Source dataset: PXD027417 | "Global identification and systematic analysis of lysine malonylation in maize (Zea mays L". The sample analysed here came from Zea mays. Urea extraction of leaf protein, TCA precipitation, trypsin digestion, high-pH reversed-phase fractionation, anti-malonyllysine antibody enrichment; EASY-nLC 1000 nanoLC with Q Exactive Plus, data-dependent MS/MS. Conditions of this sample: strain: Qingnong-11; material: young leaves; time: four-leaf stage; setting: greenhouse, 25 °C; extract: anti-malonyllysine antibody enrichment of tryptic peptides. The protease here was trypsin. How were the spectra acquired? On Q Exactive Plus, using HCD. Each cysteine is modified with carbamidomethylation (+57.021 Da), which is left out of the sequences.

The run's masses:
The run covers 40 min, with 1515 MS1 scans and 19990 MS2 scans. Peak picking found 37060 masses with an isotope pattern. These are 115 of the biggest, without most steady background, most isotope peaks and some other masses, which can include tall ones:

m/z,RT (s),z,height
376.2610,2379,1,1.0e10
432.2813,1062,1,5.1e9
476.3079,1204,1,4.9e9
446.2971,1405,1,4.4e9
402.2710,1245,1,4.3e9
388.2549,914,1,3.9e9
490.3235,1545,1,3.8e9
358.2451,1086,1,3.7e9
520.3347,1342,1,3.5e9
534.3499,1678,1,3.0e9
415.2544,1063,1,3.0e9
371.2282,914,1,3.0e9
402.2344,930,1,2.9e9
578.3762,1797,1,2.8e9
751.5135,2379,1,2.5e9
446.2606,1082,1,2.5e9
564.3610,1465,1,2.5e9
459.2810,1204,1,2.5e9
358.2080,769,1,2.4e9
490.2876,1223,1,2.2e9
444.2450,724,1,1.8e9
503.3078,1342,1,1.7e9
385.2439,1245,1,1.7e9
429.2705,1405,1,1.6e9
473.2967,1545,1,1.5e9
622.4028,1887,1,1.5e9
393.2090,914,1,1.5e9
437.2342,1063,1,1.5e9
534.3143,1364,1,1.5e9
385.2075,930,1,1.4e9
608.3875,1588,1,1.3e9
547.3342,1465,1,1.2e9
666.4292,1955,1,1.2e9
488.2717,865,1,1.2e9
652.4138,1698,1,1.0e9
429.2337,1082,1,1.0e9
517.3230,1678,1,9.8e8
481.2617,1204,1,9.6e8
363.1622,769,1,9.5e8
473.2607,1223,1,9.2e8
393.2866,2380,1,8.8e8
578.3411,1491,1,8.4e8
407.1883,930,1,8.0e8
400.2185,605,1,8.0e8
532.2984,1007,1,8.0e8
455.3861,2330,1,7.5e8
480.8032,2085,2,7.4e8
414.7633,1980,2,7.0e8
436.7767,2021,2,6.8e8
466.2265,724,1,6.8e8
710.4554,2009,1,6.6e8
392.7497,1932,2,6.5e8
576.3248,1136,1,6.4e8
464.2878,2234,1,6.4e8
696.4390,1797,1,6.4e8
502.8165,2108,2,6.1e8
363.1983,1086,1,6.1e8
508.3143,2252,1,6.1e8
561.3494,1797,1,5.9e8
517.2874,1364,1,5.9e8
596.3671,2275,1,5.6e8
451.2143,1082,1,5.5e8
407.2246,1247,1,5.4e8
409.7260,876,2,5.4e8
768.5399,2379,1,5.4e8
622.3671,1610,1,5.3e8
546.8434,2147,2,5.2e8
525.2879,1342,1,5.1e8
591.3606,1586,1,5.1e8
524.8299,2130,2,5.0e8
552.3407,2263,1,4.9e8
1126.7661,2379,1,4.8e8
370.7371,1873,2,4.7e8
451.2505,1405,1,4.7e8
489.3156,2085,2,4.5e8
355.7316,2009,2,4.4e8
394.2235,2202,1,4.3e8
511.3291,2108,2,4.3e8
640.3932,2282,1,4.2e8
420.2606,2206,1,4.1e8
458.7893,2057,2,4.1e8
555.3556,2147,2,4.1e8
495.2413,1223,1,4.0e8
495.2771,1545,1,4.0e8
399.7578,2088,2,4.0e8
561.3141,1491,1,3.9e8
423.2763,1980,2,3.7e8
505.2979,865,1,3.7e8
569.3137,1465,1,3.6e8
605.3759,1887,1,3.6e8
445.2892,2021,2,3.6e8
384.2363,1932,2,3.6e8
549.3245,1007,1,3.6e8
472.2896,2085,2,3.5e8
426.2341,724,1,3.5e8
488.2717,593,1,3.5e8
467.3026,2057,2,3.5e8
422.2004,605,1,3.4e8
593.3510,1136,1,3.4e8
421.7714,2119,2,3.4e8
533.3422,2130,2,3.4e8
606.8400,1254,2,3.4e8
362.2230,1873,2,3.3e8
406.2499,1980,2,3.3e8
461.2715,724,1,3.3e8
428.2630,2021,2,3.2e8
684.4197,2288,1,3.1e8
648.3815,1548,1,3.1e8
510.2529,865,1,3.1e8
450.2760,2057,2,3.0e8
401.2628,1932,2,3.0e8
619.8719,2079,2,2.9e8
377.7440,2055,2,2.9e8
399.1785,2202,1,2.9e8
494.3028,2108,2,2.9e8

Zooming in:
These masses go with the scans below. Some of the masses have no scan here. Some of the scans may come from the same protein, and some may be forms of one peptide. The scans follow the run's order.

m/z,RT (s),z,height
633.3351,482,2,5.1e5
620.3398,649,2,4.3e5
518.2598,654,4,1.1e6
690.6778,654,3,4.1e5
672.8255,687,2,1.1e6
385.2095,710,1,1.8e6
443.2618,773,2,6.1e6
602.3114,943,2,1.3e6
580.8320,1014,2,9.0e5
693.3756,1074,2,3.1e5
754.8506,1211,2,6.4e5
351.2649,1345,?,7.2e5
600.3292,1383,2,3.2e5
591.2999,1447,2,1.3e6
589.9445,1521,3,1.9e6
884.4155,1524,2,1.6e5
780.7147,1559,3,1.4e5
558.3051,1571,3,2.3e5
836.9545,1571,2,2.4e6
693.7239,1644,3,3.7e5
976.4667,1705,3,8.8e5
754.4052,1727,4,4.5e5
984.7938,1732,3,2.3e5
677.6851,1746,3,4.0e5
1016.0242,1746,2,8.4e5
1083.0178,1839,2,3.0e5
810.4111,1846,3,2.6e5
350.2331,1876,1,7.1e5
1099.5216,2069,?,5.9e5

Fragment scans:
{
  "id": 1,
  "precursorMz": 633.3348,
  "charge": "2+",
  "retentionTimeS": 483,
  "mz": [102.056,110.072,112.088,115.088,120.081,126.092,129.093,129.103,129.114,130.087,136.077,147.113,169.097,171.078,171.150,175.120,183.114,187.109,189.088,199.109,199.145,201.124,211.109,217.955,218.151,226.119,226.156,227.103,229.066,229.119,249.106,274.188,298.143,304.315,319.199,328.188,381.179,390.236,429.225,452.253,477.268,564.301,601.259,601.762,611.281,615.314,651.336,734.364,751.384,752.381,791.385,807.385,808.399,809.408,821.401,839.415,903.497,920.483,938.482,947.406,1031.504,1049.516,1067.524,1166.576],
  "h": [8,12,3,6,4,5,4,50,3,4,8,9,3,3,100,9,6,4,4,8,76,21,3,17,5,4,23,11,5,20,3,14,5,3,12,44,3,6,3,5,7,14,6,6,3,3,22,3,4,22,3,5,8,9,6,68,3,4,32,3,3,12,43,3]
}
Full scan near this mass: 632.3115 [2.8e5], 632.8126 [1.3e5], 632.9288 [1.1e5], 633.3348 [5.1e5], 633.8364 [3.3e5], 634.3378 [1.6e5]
Peptide candidates: {"VVEVSTSSSATAK": "99%"}
Interpreted peaks:
imm E: 102.056
y1-H2O: 129.103
y1-NH3: 130.087
y1: 147.113
internal VS-H2O: 169.097
internal ST-H2O: 171.078
a2: 171.150
internal VS: 187.109
internal ST: 189.088
b2: 199.145
y2-NH3: 201.124
internal VE-H2O: 211.109
y2: 218.151
internal VE: 229.119
y3: 319.199
b3: 328.188
y4: 390.236
y5: 477.268
y6: 564.301
y7: 651.336
y8-H2O: 734.364
y8: 752.381
y9-H2O: 821.401
y9: 839.415
y10: 938.482
y11-H2O: 1049.516
y11: 1067.524

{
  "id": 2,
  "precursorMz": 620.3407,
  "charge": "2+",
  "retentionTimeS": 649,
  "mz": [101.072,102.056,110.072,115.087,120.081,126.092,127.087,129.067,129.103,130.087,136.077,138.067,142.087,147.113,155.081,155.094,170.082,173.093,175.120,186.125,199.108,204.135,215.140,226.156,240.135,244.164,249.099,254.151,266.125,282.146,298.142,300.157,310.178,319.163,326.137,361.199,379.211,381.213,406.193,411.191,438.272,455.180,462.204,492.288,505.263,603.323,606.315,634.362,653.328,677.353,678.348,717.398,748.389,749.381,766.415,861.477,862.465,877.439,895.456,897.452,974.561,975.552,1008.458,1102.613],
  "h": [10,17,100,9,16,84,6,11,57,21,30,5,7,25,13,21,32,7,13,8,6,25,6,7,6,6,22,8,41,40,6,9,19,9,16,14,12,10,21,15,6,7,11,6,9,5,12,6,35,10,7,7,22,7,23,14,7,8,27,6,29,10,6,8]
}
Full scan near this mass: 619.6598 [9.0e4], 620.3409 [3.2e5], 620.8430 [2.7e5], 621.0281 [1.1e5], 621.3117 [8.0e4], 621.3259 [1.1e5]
Peptide candidates: {"HQLIAATVSDGK": "99%"}
Interpreted peaks:
imm Q: 101.072
imm H: 110.072
y1-H2O: 129.103
y1-NH3: 130.087
y1: 147.113
y2-H2O: 186.125
y2: 204.135
b2-NH3: 249.099
b2: 266.125
y3: 319.163
b3-H2O: 361.199
b3: 379.211
y4: 406.193
b4: 492.288
y5: 505.263
y6: 606.315
b6: 634.362
y7: 677.353
y7 M+1: 678.348
b7-H2O: 717.398
y8: 748.389
y8 M+1: 749.381
y9: 861.477
y10: 974.561
y10 M+1: 975.552
y11: 1102.613

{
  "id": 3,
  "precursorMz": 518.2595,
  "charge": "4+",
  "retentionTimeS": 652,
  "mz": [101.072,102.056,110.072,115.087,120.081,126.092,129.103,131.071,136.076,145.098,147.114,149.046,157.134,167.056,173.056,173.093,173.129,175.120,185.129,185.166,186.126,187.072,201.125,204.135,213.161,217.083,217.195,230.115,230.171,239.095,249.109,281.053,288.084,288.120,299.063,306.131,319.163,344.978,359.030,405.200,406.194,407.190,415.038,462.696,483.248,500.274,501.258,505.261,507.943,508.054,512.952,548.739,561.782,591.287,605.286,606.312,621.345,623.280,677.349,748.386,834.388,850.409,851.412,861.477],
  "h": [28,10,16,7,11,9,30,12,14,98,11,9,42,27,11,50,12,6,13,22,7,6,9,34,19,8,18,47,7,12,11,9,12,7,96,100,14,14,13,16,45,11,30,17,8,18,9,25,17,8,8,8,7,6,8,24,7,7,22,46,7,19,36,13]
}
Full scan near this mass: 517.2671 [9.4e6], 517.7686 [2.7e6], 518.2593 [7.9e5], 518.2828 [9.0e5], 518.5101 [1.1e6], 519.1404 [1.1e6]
Relative to scan 2, this peptide measures about 830.34 Da heavier. Shared peaks include that scan's y2, y3, y4, y5, y6, y7, y8 and y9.
Peptide candidates: {"TADGDEGGKHQLIAATVSDGK": "99%"}
Interpreted peaks:
imm Q: 101.072
imm E: 102.056
imm H: 110.072
y1-H2O: 129.103
a2: 145.098
y1: 147.114
b2: 173.093
y2-H2O: 186.126
y2: 204.135
internal DGD: 288.084
b3: 288.120
y3: 319.163
y4: 406.194
y5: 505.261
b11++: 548.739
b12++: 605.286
y6: 606.312
y7: 677.349
y8: 748.386
y9: 861.477

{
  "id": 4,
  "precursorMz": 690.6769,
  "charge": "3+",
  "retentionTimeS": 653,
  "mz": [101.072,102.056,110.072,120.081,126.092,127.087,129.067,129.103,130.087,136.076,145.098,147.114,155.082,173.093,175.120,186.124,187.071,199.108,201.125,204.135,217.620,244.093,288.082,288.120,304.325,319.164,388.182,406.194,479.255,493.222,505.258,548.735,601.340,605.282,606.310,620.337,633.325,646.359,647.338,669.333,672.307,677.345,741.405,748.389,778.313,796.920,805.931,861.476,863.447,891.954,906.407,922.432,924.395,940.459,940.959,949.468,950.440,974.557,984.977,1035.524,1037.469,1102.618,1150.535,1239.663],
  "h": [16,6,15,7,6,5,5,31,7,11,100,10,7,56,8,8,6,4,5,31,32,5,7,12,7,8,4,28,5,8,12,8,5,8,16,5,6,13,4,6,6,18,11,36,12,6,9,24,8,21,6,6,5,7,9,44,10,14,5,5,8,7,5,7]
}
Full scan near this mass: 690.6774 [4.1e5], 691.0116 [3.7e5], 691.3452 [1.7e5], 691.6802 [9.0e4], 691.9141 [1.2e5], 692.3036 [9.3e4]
The same neutral mass as scan 3, at another charge and at about the same time. Shared peaks include that scan's y2, y3, y4, y5, y6, y7, y8 and y9.
Peptide candidates: {"TADGDEGGKHQLIAATVSDGK": "99%"}
Interpreted peaks:
imm Q: 101.072
imm E: 102.056
imm H: 110.072
y1-H2O: 129.103
y1-NH3: 130.087
a2: 145.098
y1: 147.114
b2-H2O: 155.082
b2: 173.093
y2-H2O: 186.124
internal AD: 187.071
internal TV: 201.125
y2: 204.135
internal ADG: 244.093
internal DGD: 288.082
b3: 288.120
y3: 319.164
y4-H2O: 388.182
y4: 406.194
y5: 505.258
b11++: 548.735
b12++: 605.282
y6: 606.310
y12++: 620.337
y7: 677.345
y15++: 741.405
y8: 748.389
y16-H2O++: 796.920
y16++: 805.931
y9: 861.476
y17++: 863.447
y18++: 891.954
y19-H2O++: 940.459
y19-NH3++: 940.959
y19++: 949.468
y10: 974.557
y20++: 984.977
p++: 1035.524
y11: 1102.618
y12: 1239.663

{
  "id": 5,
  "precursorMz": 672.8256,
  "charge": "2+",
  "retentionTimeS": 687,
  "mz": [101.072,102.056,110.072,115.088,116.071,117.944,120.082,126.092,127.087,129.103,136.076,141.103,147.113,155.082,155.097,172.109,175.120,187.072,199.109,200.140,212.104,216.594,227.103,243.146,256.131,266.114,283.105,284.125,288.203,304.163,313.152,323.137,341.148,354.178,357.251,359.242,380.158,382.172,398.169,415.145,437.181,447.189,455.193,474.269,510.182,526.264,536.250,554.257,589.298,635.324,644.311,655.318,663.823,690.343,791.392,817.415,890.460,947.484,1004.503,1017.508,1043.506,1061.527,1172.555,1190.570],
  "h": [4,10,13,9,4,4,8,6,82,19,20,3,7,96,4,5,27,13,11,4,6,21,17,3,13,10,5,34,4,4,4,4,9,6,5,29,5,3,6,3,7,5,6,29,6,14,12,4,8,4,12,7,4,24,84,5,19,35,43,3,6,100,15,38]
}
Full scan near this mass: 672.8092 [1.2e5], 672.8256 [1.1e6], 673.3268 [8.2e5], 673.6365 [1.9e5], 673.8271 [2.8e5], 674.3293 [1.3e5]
Peptide candidates: {"GPEGGGVTTDDALR": "99%"}
Interpreted peaks:
imm E: 102.056
a2: 127.087
b2: 155.082
y1: 175.120
internal EG: 187.072
internal PE-CO: 199.109
internal PE: 227.103
a3: 256.131
b3-H2O: 266.114
b3: 284.125
y2: 288.203
a4: 313.152
b4-H2O: 323.137
b4: 341.148
y3: 359.242
b5-H2O: 380.158
b5: 398.169
b6-H2O: 437.181
b6: 455.193
y4: 474.269
a7: 526.264
b7-H2O: 536.250
b7: 554.257
y5: 589.298
y13++: 644.311
p-H2O++: 663.823
y6: 690.343
y7: 791.392
y8: 890.460
y9: 947.484
y10: 1004.503
y11-H2O: 1043.506
y11: 1061.527
y12-H2O: 1172.555
y12: 1190.570

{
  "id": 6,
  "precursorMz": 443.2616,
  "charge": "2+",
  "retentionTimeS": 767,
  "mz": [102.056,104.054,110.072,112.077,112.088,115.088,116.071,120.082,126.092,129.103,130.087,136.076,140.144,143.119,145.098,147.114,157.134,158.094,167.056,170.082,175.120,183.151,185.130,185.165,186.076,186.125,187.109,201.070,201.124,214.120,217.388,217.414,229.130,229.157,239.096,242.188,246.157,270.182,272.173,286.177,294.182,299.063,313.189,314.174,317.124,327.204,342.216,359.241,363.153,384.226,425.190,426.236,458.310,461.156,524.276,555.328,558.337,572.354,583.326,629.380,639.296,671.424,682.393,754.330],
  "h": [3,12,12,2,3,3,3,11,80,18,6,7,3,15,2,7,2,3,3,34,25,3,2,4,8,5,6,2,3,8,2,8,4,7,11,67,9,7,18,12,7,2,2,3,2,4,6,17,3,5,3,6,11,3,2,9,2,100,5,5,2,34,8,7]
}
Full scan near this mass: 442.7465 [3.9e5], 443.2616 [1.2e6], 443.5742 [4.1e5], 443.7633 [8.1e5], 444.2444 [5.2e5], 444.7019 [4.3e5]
Peptide candidates: {"K[Malonyl]VNVLAR": "95%"}
Interpreted peaks:
imm R-NH3: 112.088
y1-NH3: 158.094
y1: 175.120
a1: 187.109
y2-NH3: 229.130
y2: 246.157
a2: 286.177
internal VNV: 313.189
b2: 314.174
internal NVL: 327.204
y3-NH3: 342.216
y3: 359.241
y4: 458.310
y5-NH3: 555.328
y5: 572.354
y6: 671.424

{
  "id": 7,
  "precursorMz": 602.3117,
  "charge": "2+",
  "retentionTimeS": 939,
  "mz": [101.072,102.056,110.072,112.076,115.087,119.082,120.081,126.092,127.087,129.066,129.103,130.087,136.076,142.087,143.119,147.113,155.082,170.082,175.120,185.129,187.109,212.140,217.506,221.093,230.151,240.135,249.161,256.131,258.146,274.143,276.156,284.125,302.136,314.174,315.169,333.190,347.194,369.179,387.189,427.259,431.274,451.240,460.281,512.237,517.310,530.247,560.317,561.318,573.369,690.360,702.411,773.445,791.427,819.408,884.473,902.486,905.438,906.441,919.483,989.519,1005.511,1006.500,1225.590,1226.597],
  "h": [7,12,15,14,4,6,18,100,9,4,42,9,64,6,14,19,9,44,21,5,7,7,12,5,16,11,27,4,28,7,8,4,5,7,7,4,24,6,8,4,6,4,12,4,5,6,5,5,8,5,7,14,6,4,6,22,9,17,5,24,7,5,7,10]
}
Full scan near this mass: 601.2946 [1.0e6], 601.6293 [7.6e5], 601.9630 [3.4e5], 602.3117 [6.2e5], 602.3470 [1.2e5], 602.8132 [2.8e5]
Peptide candidates: {"K[Malonyl]SEAELLAEK": "99%"}
Interpreted peaks:
imm E: 102.056
y1-H2O: 129.103
y1-NH3: 130.087
y1: 147.113
a1: 187.109
y2-H2O: 258.146
a2: 274.143
y2: 276.156
b2-H2O: 284.125
b2: 302.136
internal AEL: 314.174
y3: 347.194
internal AELL: 427.259
y4: 460.281
y5: 573.369
y6: 702.411
y7: 773.445
y8-H2O: 884.473
y8: 902.486
y9: 989.519

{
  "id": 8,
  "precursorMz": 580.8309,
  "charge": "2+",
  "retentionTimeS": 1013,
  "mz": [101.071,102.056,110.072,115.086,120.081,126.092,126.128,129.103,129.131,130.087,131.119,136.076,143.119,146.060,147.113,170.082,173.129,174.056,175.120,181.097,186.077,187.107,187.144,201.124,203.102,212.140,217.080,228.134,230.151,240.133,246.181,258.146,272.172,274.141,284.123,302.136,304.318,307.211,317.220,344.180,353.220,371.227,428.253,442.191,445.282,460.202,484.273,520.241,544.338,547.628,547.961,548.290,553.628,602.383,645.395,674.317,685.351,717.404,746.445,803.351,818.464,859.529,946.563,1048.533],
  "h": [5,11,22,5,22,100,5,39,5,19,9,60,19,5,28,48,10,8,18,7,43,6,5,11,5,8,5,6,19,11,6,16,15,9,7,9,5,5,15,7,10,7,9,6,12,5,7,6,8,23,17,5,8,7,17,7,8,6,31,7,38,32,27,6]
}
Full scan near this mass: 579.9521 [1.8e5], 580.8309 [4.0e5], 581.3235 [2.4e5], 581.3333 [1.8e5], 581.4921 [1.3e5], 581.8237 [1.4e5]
Peptide candidates: {"K[Malonyl]SLTTVQGLK": "99%"}
Interpreted peaks:
imm Q: 101.071
y1-H2O: 129.103
y1-NH3: 130.087
y1: 147.113
a1: 187.107
a2: 274.141
b2-H2O: 284.123
b2: 302.136
y3: 317.220
y4-NH3: 428.253
y4: 445.282
y6: 645.395
y7: 746.445
y8: 859.529
y9: 946.563

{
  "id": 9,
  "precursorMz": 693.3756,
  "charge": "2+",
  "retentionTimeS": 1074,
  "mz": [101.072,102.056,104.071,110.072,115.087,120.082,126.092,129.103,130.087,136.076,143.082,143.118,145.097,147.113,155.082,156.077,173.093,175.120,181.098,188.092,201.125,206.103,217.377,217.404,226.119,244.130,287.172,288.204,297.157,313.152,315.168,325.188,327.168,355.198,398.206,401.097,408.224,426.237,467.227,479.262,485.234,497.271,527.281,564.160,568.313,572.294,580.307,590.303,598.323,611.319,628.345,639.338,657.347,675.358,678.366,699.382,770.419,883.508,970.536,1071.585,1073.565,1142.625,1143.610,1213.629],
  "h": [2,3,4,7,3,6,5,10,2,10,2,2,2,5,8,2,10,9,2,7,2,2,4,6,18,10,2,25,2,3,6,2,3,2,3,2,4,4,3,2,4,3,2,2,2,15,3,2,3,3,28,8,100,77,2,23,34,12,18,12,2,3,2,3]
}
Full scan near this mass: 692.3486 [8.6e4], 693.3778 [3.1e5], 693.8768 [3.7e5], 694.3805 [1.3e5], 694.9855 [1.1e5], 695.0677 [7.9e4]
Peptide candidates: {"ATAATSLAAPAGDLR": "99%"}
Interpreted peaks:
internal AA-CO: 115.087
internal AA: 143.082
a2: 145.097
b2-H2O: 155.082
b2: 173.093
y1: 175.120
internal SL: 201.125
b3-H2O: 226.119
b3: 244.130
a4: 287.172
y2: 288.204
b4-H2O: 297.157
b4: 315.168
b5-H2O: 398.206
b6-H2O: 485.234
b7-H2O: 598.323
y6-NH3: 611.319
y6: 628.345
y7: 699.382
y8: 770.419
y9: 883.508
y10: 970.536
y11: 1071.585
y12: 1142.625
y12 M+1: 1143.610

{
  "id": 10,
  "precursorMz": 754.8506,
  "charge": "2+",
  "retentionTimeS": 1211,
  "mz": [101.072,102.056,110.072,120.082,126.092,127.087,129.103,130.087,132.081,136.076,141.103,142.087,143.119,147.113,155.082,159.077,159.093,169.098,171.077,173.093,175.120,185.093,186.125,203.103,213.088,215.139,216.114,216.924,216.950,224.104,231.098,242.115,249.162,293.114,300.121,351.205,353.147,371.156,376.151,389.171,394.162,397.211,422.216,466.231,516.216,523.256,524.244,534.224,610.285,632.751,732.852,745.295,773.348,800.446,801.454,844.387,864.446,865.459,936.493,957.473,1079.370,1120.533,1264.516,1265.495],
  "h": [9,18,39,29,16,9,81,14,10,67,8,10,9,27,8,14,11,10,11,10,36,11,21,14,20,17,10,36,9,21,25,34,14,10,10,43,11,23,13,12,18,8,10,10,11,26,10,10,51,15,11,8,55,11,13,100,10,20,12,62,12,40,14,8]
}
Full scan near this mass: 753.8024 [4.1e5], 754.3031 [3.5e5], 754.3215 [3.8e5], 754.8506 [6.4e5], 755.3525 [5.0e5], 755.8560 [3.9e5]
Peptide candidates: {"ASTEYIAYSGDGFK": "99%"}
Interpreted peaks:
imm E: 102.056
imm F: 120.082
y1-H2O: 129.103
y1-NH3: 130.087
imm Y: 136.076
y1: 147.113
b2: 159.077
internal TE-CO: 203.103
internal TE-H2O: 213.088
internal TE: 231.098
b3-H2O: 242.115
internal EY: 293.114
y3: 351.205
b4-H2O: 371.156
internal TEY-H2O: 376.151
b4: 389.171
internal TEY: 394.162
y4: 466.231
y5: 523.256
b5-H2O: 534.224
y6: 610.285
y7: 773.348
y8: 844.387
y9: 957.473
y10: 1120.533

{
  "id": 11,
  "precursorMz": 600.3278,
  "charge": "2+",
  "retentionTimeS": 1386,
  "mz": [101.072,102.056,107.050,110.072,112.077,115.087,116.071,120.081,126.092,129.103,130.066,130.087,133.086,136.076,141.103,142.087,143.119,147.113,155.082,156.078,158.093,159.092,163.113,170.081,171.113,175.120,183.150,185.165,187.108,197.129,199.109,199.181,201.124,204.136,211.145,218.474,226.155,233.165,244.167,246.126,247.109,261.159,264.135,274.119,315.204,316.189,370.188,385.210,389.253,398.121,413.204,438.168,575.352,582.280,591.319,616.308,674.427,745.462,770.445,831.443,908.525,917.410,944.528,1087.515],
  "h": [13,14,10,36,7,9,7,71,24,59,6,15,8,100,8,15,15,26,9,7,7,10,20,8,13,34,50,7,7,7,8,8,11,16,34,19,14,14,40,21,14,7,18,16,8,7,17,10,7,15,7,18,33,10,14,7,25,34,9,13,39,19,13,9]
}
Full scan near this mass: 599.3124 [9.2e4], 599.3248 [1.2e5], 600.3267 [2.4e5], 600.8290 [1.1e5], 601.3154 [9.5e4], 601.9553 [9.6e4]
Peptide candidates: {"QYYAVSVLTR": "99%"}
Interpreted peaks:
a1: 101.072
imm Y: 136.076
y1-NH3: 158.093
y1: 175.120
a2: 264.135
b2-H2O: 274.119
y3: 389.253
b3-NH3: 438.168
y5: 575.352
p-H2O++: 591.319
y6: 674.427
y7: 745.462
y8: 908.525

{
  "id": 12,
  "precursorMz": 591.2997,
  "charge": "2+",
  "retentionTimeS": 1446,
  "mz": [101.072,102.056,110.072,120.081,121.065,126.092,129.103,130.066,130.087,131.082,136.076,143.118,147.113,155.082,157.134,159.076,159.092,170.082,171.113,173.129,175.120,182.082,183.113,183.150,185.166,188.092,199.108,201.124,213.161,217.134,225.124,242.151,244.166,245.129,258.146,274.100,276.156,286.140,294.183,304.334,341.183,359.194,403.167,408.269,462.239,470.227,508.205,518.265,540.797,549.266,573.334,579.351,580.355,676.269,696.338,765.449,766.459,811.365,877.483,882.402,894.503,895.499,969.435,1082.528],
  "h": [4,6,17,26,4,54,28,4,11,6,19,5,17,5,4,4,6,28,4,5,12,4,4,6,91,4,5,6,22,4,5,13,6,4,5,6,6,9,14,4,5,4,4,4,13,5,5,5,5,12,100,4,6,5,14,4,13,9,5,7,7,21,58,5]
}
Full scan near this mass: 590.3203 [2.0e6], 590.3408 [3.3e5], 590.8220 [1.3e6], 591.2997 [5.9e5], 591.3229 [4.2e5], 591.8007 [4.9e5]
Peptide candidates: {"VISADFSWEK": "99%"}
Interpreted peaks:
imm E: 102.056
imm F: 120.081
y1-H2O: 129.103
y1-NH3: 130.087
y1: 147.113
imm W: 159.092
a2: 185.166
b2: 213.161
y2-H2O: 258.146
internal SAD: 274.100
y2: 276.156
internal SWE: 403.167
y3: 462.239
y4: 549.266
y5: 696.338
y6: 811.365
y7: 882.402
y8: 969.435
y9: 1082.528

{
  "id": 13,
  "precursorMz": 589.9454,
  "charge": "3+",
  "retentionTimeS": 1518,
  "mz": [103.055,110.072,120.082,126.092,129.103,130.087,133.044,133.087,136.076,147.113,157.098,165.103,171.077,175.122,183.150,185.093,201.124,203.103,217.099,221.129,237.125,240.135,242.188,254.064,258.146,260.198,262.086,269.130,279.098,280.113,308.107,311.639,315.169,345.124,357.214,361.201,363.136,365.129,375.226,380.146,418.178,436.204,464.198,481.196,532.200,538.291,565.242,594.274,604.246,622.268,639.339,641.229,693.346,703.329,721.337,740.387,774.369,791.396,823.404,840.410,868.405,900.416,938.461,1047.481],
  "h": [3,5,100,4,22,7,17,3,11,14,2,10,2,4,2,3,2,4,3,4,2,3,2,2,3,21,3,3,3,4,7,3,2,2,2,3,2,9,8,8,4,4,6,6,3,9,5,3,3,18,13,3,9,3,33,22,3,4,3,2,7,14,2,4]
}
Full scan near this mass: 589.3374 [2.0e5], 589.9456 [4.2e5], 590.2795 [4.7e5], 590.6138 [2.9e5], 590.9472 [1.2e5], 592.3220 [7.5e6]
Peptide candidates: {"KECFGVFCTTYDLK": "99%"}
Interpreted peaks:
imm F: 120.082
y1-H2O: 129.103
y1-NH3: 130.087
imm C(cam): 133.044
imm Y: 136.076
y1: 147.113
internal GV: 157.098
internal TT-H2O: 185.093
internal TT: 203.103
b2-H2O: 240.135
y2-H2O: 242.188
b2: 258.146
y2: 260.198
internal CT: 262.086
internal YD: 279.098
internal CF-CO: 280.113
internal CF: 308.107
b5++: 311.639
internal CTT-H2O: 345.124
y3-H2O: 357.214
internal CTT: 363.136
internal CFG: 365.129
y3: 375.226
internal TYD: 380.146
b3: 418.178
internal CFGV: 464.198
internal TTYD: 481.196
y4: 538.291
b4: 565.242
a5: 594.274
b5: 622.268
y5: 639.339
a6: 693.346
b6-H2O: 703.329
b6: 721.337
y6: 740.387
a7: 840.410
b7: 868.405
y7: 900.416
y8: 1047.481

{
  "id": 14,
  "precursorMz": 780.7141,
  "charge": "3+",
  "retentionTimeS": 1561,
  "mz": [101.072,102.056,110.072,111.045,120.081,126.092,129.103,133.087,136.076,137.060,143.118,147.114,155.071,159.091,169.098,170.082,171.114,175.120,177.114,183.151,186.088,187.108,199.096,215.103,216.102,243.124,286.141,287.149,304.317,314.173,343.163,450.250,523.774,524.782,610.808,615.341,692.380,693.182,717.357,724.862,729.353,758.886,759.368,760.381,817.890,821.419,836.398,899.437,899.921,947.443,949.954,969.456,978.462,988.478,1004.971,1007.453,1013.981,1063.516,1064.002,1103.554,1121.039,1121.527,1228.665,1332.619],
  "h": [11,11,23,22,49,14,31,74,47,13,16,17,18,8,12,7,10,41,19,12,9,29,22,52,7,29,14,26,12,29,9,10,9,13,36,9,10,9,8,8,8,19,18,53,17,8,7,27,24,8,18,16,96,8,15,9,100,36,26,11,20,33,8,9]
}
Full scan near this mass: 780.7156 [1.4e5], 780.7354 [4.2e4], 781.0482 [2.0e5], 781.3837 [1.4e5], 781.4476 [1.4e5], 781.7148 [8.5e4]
Peptide candidates: {"VDVAGTYDALDRNEELEFQR": "99%"}
Interpreted peaks:
imm Q: 101.072
imm E: 102.056
imm F: 120.081
imm Y: 136.076
internal VA-CO: 143.118
internal VA: 171.114
y1: 175.120
a2: 187.108
b2: 215.103
internal DVA: 286.141
b3: 314.173
internal DVAG: 343.163
y3: 450.250
y9++: 610.808
y5: 692.380
y11++: 724.862
y13++: 817.890
y6: 821.419
y14++: 899.437
y15++: 949.954
y16-H2O++: 969.456
y16++: 978.462
y17-H2O++: 1004.971
y17++: 1013.981
y18++: 1063.516
y18++ M+1: 1064.002
y19++: 1121.039
y19++ M+1: 1121.527

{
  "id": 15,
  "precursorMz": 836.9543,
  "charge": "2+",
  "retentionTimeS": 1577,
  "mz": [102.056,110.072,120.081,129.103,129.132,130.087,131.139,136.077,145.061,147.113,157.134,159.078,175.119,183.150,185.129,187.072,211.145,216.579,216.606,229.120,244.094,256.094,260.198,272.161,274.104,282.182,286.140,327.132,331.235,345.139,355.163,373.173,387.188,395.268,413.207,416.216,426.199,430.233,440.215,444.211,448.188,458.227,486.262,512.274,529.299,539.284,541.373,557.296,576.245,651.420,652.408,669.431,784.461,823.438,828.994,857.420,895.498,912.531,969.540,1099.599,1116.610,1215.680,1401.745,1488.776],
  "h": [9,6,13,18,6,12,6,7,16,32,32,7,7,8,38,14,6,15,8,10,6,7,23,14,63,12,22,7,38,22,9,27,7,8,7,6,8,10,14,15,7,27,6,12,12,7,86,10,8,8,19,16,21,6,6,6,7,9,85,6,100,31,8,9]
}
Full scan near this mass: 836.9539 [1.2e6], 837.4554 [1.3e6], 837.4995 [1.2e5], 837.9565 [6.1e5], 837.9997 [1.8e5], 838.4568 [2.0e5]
Peptide candidates: {"LASGEVFGQDQPIALK": "99%"}
Interpreted peaks:
imm E: 102.056
imm F: 120.081
y1-H2O: 129.103
y1-NH3: 130.087
internal SG: 145.061
y1: 147.113
a2: 157.134
internal AS: 159.078
internal PI-CO: 183.150
b2: 185.129
internal GE: 187.072
internal PI: 211.145
internal EV: 229.120
internal QD: 244.094
internal SGE-H2O: 256.094
y2: 260.198
b3: 272.161
internal SGE: 274.104
internal PIA: 282.182
internal GEV: 286.140
y3: 331.235
internal ASGE: 345.139
internal SGEV: 373.173
internal PIAL: 395.268
a5: 430.233
b5-H2O: 440.215
internal FGQD: 448.188
b5: 458.227
a6: 529.299
b6-H2O: 539.284
y5: 541.373
b6: 557.296
y6-NH3: 652.408
y6: 669.431
y7: 784.461
y8-NH3: 895.498
y9: 969.540
y10: 1116.610
y11: 1215.680
y13: 1401.745
y14: 1488.776

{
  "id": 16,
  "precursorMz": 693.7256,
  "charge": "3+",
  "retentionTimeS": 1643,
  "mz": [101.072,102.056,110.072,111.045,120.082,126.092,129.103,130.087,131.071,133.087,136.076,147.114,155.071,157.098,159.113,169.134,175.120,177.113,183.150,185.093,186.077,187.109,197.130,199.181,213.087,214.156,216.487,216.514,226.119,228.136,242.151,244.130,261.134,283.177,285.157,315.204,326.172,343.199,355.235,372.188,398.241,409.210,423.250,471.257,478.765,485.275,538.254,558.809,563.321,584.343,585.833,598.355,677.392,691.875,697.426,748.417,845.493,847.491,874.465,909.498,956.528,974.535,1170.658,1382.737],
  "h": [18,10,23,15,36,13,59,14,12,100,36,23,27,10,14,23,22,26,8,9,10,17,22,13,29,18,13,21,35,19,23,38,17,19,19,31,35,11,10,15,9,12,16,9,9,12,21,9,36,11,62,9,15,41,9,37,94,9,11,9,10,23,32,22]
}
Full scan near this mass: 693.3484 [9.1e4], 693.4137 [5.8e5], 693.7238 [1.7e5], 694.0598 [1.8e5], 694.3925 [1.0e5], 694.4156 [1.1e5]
Peptide candidates: {"VSGVQILPDPVEPGKPATFK": "99%"}
Interpreted peaks:
imm Q: 101.072
imm E: 102.056
imm F: 120.082
y1-H2O: 129.103
y1-NH3: 130.087
y1: 147.114
internal GV: 157.098
a2: 159.113
internal PV-CO: 169.134
internal PD-CO: 185.093
b2: 187.109
internal PV: 197.130
internal PD: 213.087
internal QI-CO: 214.156
b3-H2O: 226.119
internal VQ: 228.136
internal QI: 242.151
b3: 244.130
internal PGK: 283.177
internal GVQ: 285.157
a4: 315.204
internal LPD: 326.172
b4: 343.199
internal QIL: 355.235
internal SGVQ: 372.188
internal GVQI: 398.241
internal PDPV: 409.210
y8++: 423.250
b5: 471.257
y9-H2O++: 478.765
internal PDPVE: 538.254
y5: 563.321
b6: 584.343
y11++: 585.833
y13++: 691.875
b7: 697.426
y8: 845.493
y9-H2O: 956.528
y9: 974.535
y11: 1170.658
y13: 1382.737

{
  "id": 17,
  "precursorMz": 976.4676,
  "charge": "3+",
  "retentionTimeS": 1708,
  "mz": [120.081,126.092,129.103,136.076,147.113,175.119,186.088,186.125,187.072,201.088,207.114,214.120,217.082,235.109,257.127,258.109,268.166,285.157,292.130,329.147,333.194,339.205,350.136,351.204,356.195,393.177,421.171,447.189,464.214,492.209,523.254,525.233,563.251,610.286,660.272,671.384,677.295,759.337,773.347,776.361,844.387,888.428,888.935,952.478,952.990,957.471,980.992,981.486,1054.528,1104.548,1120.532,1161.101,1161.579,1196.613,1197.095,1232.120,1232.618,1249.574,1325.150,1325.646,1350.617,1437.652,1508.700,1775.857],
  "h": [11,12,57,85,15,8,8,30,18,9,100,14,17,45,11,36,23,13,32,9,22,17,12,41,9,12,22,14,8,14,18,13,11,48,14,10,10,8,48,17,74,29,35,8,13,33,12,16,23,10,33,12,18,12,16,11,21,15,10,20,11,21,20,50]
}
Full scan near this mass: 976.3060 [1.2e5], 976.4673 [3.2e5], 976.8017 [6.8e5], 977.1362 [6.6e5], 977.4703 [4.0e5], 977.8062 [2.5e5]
Compared with scan 10, the neutral mass is about 1418.69 Da heavier. The peaks in common include scan 10's y1, y3, y5, y6, y7, y8, y9 and y10.
Peptide candidates: {"AYGEAANVFGKPK[Malonyl]ASTEYIAYSGDGFK": "65%", "AYGEAANVFGK[Malonyl]PKASTEYIAYSGDGFK": "25%"}
Interpreted peaks, taking the likeliest candidate:
imm F: 120.081
y1-H2O: 129.103
imm Y: 136.076
y1: 147.113
internal AN: 186.088
internal GK: 186.125
internal GE: 187.072
internal EA: 201.088
a2: 207.114
internal NV: 214.120
b2: 235.109
internal AAN: 257.127
internal GEA: 258.109
internal ANV: 285.157
b3: 292.130
internal GEAA: 329.147
y3-H2O: 333.194
internal YGE: 350.136
y3: 351.204
internal AANV: 356.195
a4: 393.177
b4: 421.171
a5: 464.214
b5: 492.209
y5: 523.254
b6: 563.251
y6: 610.286
b7-NH3: 660.272
b7: 677.295
b8-NH3: 759.337
y7: 773.347
b8: 776.361
y8: 844.387
y9: 957.471
y10: 1120.532
y11: 1249.574
y12: 1350.617
y13: 1437.652
y14: 1508.700

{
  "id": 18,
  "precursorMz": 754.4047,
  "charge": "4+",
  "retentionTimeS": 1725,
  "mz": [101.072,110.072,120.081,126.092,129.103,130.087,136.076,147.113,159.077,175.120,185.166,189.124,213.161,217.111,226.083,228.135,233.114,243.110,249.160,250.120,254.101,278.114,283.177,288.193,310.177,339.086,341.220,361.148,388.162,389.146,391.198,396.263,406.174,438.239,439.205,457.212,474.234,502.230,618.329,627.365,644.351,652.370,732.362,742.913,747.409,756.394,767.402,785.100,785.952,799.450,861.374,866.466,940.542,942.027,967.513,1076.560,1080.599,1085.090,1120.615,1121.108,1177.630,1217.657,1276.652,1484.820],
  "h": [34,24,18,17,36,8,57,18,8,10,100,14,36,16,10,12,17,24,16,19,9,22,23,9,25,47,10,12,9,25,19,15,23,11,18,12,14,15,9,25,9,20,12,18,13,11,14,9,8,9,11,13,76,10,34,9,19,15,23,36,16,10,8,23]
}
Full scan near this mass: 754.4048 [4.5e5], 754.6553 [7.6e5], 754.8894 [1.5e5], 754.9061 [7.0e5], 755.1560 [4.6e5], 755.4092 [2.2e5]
Peptide candidates: {"LVQNYIASSDPGKLPK[Malonyl]HLTVDTLQYK": "50%", "LVQNYIASSDPGK[Malonyl]LPKHLTVDTLQYK": "40%"}
Interpreted peaks, taking the likeliest candidate:
imm Q: 101.072
imm H: 110.072
y1-H2O: 129.103
y1-NH3: 130.087
imm Y: 136.076
y1: 147.113
a2: 185.166
b2: 213.161
internal PGK: 283.177
y2: 310.177
b3: 341.220
internal NYI: 391.198
internal PGKL: 396.263
internal QNY: 406.174
y3: 438.239
b5: 618.329
y5: 652.370
y12-NH3++: 756.394
y6: 767.402
y7: 866.466
y8: 967.513
y9: 1080.599
y10: 1217.657

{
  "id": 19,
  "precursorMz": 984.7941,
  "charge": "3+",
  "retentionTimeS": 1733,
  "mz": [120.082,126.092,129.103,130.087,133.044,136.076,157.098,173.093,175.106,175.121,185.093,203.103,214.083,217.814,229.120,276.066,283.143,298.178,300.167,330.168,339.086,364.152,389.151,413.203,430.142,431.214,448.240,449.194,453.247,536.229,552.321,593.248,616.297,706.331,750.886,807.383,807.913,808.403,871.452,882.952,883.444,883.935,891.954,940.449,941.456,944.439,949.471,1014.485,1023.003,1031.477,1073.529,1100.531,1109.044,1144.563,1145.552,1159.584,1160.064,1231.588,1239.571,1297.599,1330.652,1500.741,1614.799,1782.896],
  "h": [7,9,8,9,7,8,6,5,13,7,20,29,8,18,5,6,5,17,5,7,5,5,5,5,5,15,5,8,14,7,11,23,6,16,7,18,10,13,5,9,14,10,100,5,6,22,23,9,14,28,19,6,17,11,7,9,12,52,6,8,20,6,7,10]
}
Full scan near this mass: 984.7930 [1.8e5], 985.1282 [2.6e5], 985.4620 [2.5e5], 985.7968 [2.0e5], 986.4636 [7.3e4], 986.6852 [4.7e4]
Peptide candidates: {"TTLDCTATFDPANK[Malonyl]VSLSHTLGSGGCR": "99%"}
Interpreted peaks:
imm F: 120.082
imm C(cam): 133.044
internal TA: 173.093
a2: 175.106
y1: 175.121
b2-H2O: 185.093
b2: 203.103
internal LD: 229.120
internal DC: 276.066
internal PAN: 283.143
b3-H2O: 298.178
internal TLD: 330.168
internal TFD: 364.152
internal LDC: 389.151
b4-H2O: 413.203
b4: 431.214
y4: 449.194
y5: 536.229
y6: 593.248
y12++: 616.297
y7: 706.331
y8: 807.383
y9: 944.439
y10: 1031.477
y11: 1144.563
y11 M+1: 1145.552
y12: 1231.588
y13: 1330.652

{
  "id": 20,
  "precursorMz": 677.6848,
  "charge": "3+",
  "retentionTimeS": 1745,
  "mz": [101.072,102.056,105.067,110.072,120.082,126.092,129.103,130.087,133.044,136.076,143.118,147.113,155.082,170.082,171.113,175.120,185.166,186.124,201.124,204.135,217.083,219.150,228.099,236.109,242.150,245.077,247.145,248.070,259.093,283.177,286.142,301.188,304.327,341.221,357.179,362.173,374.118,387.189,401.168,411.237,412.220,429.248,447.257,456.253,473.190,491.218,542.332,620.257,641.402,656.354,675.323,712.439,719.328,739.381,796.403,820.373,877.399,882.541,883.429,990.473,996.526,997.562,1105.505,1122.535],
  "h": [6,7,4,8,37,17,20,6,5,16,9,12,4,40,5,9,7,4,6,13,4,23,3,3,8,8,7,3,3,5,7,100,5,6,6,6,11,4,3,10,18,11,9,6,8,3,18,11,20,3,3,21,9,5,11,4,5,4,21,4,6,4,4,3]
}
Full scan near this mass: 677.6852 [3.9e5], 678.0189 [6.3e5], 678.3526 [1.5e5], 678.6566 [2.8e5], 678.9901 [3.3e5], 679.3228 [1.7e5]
Peptide candidates: {"FVDEEVTGLDK[Malonyl]AVIQPGK": "99%"}
Interpreted peaks:
imm Q: 101.072
imm E: 102.056
imm F: 120.082
y1-H2O: 129.103
y1-NH3: 130.087
internal GL-CO: 143.118
y1: 147.113
internal PG: 155.082
internal GL: 171.113
y2-H2O: 186.124
internal VT: 201.124
y2: 204.135
internal DE-CO: 217.083
a2: 219.150
internal IQ: 242.150
internal DE: 245.077
b2: 247.145
internal EE: 259.093
y3-H2O: 283.177
internal K[Malonyl]A: 286.142
y3: 301.188
internal VIQ: 341.221
b3: 362.173
internal DEE: 374.118
internal EVTG: 387.189
internal DK[Malonyl]A: 401.168
y4-H2O: 411.237
y4-NH3: 412.220
y4: 429.248
internal VDEE: 473.190
b4: 491.218
y5: 542.332
b5: 620.257
y6: 641.402
y7: 712.439
b6: 719.328
b7: 820.373
b8: 877.399
b9: 990.473
b10: 1105.505

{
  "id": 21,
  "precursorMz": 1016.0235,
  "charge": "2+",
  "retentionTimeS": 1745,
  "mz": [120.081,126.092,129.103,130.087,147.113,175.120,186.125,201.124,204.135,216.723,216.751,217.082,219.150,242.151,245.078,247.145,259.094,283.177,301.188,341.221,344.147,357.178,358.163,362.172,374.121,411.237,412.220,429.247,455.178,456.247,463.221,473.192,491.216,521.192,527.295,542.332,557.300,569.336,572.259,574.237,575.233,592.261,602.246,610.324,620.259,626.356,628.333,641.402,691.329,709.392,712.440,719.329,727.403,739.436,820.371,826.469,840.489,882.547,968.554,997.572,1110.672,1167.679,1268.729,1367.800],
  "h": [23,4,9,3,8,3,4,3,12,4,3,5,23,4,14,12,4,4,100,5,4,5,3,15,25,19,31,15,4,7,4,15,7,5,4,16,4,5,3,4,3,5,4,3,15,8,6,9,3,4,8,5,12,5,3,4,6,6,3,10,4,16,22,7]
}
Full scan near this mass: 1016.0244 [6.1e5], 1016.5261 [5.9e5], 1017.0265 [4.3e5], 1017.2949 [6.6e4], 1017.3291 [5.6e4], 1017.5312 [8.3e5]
The same neutral mass as scan 20, at another charge and at about the same time. Shared peaks include that scan's b7, y1, y2, y3, y4, y5, y6 and y7.
Peptide candidates: {"FVDEEVTGLDK[Malonyl]AVIQPGK": "99%"}
Interpreted peaks:
imm F: 120.081
y1-H2O: 129.103
y1-NH3: 130.087
y1: 147.113
y2-H2O: 186.125
internal VT: 201.124
y2: 204.135
internal DE-CO: 217.082
a2: 219.150
internal IQ: 242.151
internal DE: 245.078
b2: 247.145
internal EE: 259.094
y3-H2O: 283.177
y3: 301.188
internal VIQ: 341.221
internal VDE: 344.147
internal EEV: 358.163
b3: 362.172
internal DEE: 374.121
y4-H2O: 411.237
y4-NH3: 412.220
y4: 429.247
a4: 463.221
internal VDEE: 473.192
b4: 491.216
y5: 542.332
a5: 592.261
b5-H2O: 602.246
b5: 620.259
y6: 641.402
a6: 691.329
y7: 712.440
b6: 719.329
b7: 820.371

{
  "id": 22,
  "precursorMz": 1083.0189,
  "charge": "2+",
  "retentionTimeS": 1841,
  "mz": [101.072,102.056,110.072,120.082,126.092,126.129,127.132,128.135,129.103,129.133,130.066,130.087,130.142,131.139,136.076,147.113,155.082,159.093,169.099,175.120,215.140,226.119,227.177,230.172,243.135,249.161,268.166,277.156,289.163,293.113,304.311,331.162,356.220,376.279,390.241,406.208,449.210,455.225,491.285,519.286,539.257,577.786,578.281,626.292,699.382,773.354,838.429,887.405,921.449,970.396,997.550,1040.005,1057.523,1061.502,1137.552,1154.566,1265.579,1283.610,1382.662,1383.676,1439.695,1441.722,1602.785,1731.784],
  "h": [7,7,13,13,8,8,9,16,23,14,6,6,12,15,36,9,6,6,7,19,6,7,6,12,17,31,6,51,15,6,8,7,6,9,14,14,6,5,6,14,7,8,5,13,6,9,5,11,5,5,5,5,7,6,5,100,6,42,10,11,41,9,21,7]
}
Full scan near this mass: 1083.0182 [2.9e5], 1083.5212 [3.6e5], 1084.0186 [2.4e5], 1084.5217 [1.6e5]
Peptide candidates: {"YLLEYGVEPK[Malonyl]NFSSYGGR": "99%"}
Interpreted peaks:
imm E: 102.056
imm F: 120.082
imm Y: 136.076
y1: 175.120
a2: 249.161
b2: 277.156
y3: 289.163
internal LLE: 356.220
b3: 390.241
internal EYGV: 449.210
a4: 491.285
b4: 519.286
y5: 539.257
y6: 626.292
y7: 773.354
y8: 887.405

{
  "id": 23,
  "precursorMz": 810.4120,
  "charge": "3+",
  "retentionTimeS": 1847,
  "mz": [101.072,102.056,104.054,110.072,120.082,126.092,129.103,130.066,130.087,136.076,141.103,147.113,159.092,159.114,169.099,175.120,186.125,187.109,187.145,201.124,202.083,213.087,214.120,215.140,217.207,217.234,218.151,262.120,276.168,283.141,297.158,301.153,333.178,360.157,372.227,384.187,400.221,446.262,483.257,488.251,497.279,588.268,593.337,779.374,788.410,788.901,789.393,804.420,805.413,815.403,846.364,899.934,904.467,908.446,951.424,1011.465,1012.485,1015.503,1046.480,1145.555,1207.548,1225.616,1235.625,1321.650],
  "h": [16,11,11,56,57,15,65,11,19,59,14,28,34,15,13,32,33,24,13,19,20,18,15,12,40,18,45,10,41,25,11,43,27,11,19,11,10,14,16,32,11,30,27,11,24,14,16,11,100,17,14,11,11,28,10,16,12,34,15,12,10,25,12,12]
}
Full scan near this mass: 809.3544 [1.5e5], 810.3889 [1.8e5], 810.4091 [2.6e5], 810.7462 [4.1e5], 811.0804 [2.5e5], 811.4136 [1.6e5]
Peptide candidates: {"VSNVTIWGNHSTTQVPDFLN[Deamidated]AK": "99%"}
Interpreted peaks:
imm Q: 101.072
imm H: 110.072
imm F: 120.082
y1-H2O: 129.103
y1-NH3: 130.087
y1: 147.113
imm W: 159.092
a2: 159.114
b2-H2O: 169.099
internal NV-CO: 186.125
b2: 187.109
internal TI-CO: 187.145
y2-NH3: 201.124
internal SN: 202.083
internal PD: 213.087
internal NV: 214.120
internal TI: 215.140
y2: 218.151
b3-H2O: 283.141
b3: 301.153
y3: 333.178
internal PDF: 360.157
a4: 372.227
b4: 400.221
y4: 446.262
b5-H2O: 483.257
internal PDFLN[Deamidated]: 588.268
y5: 593.337
p-H2O+++: 804.420
y7: 805.413
y15++: 815.403
y16-NH3++: 899.934
y8: 904.467
y16++: 908.446
y18++: 1015.503
y12: 1321.650

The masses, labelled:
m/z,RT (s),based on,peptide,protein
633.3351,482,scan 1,VVEVSTSSSATAK,Protein plastid transcriptionally active 16 chloroplastic (C0PE12)
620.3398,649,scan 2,HQLIAATVSDGK,23 kDa subunit of oxygen evolving system of photosystem II (A0A1D6HS38)
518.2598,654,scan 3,TADGDEGGKHQLIAATVSDGK,23 kDa subunit of oxygen evolving system of photosystem II (A0A1D6HS38)
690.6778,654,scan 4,TADGDEGGKHQLIAATVSDGK,23 kDa subunit of oxygen evolving system of photosystem II (A0A1D6HS38)
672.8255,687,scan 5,GPEGGGVTTDDALR,Protein plastid transcriptionally active 16 chloroplastic (C0PE12)
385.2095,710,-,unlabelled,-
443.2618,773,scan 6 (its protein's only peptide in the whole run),K[Malonyl]VNVLAR,tyrosine--tRNA ligase (A0A3L6F654) (rests on one peptide)
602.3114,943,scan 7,K[Malonyl]SEAELLAEK,"Malate dehydrogenase [NADP], chloroplastic (P15719)"
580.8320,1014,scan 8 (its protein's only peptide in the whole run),K[Malonyl]SLTTVQGLK,TIF (rests on one peptide)
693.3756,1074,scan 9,ATAATSLAAPAGDLR,Outer envelope pore protein 24A chloroplastic (C0P9R5)
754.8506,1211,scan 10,ASTEYIAYSGDGFK,23 kDa subunit of oxygen evolving system of photosystem II (A0A1D6HS38)
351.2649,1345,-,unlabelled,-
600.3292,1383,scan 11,QYYAVSVLTR,23 kDa subunit of oxygen evolving system of photosystem II (A0A1D6HS38)
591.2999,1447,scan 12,VISADFSWEK,Protein plastid transcriptionally active 16 chloroplastic (C0PE12)
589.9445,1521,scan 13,KECFGVFCTTYDLK,"Malate dehydrogenase [NADP], chloroplastic (P15719)"
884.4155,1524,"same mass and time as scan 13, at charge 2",KECFGVFCTTYDLK,"Malate dehydrogenase [NADP], chloroplastic (P15719)"
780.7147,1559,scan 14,VDVAGTYDALDRNEELEFQR,aconitate hydratase (A0A1D6EGA7)
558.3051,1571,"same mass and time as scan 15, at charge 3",LASGEVFGQDQPIALK,"Malate dehydrogenase [NADP], chloroplastic (P15719)"
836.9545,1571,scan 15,LASGEVFGQDQPIALK,"Malate dehydrogenase [NADP], chloroplastic (P15719)"
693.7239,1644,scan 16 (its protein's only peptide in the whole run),VSGVQILPDPVEPGKPATFK,MD-2-related lipid recognition domain-containing protein / ML domain-containing protein (A0A1D6F9G8) (rests on one peptide)
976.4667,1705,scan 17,AYGEAANVFGKPK[Malonyl]ASTEYIAYSGDGFK (site uncertain),23 kDa subunit of oxygen evolving system of photosystem II (A0A1D6HS38)
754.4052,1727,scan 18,LVQNYIASSDPGKLPK[Malonyl]HLTVDTLQYK (site uncertain),rps4
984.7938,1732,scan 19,TTLDCTATFDPANK[Malonyl]VSLSHTLGSGGCR,Outer envelope pore protein 24A chloroplastic (C0P9R5)
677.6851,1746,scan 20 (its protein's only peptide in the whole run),FVDEEVTGLDK[Malonyl]AVIQPGK,Photosystem II subunit PsbS1 (A0A1D6N672) (rests on one peptide)
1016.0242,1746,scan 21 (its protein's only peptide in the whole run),FVDEEVTGLDK[Malonyl]AVIQPGK,Photosystem II subunit PsbS1 (A0A1D6N672) (rests on one peptide)
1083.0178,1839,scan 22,YLLEYGVEPK[Malonyl]NFSSYGGR,aconitate hydratase (A0A1D6EGA7)
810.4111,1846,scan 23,VSNVTIWGNHSTTQVPDFLN[Deamidated]AK,"Malate dehydrogenase [NADP], chloroplastic (P15719)"
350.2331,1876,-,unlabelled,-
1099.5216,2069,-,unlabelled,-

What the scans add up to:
- Scans 1, 5 and 12: 3 peptides of Protein plastid transcriptionally active 16 chloroplastic (LOC100383193, C0PE12). These scans cover residues 173-186, 314-326 and 409-418 of its 496 residues.
- Scans 2, 3, 4, 10, 11 and 17: 5 peptides of 23 kDa subunit of oxygen evolving system of photosystem II (ZEAMMB73_Zm00001d018779, A0A1D6HS38). These scans cover residues 118-144 and 242-272 of its 303 residues.
- Scans 7, 13, 15 and 23: 4 peptides of Malate dehydrogenase [NADP], chloroplastic (P15719). These scans cover residues 65-78, 109-124, 263-284 and 397-406 of its 432 residues.
- Scans 9 and 19: 2 peptides of Outer envelope pore protein 24A chloroplastic (LOC100382679, C0P9R5). These scans cover residues 14-28 and 102-128 of its 220 residues.
- Scans 14 and 22: 2 peptides of aconitate hydratase (ZEAMMB73_Zm00001d004564, A0A1D6EGA7). These scans cover residues 237-256 and 802-819 of its 1003 residues.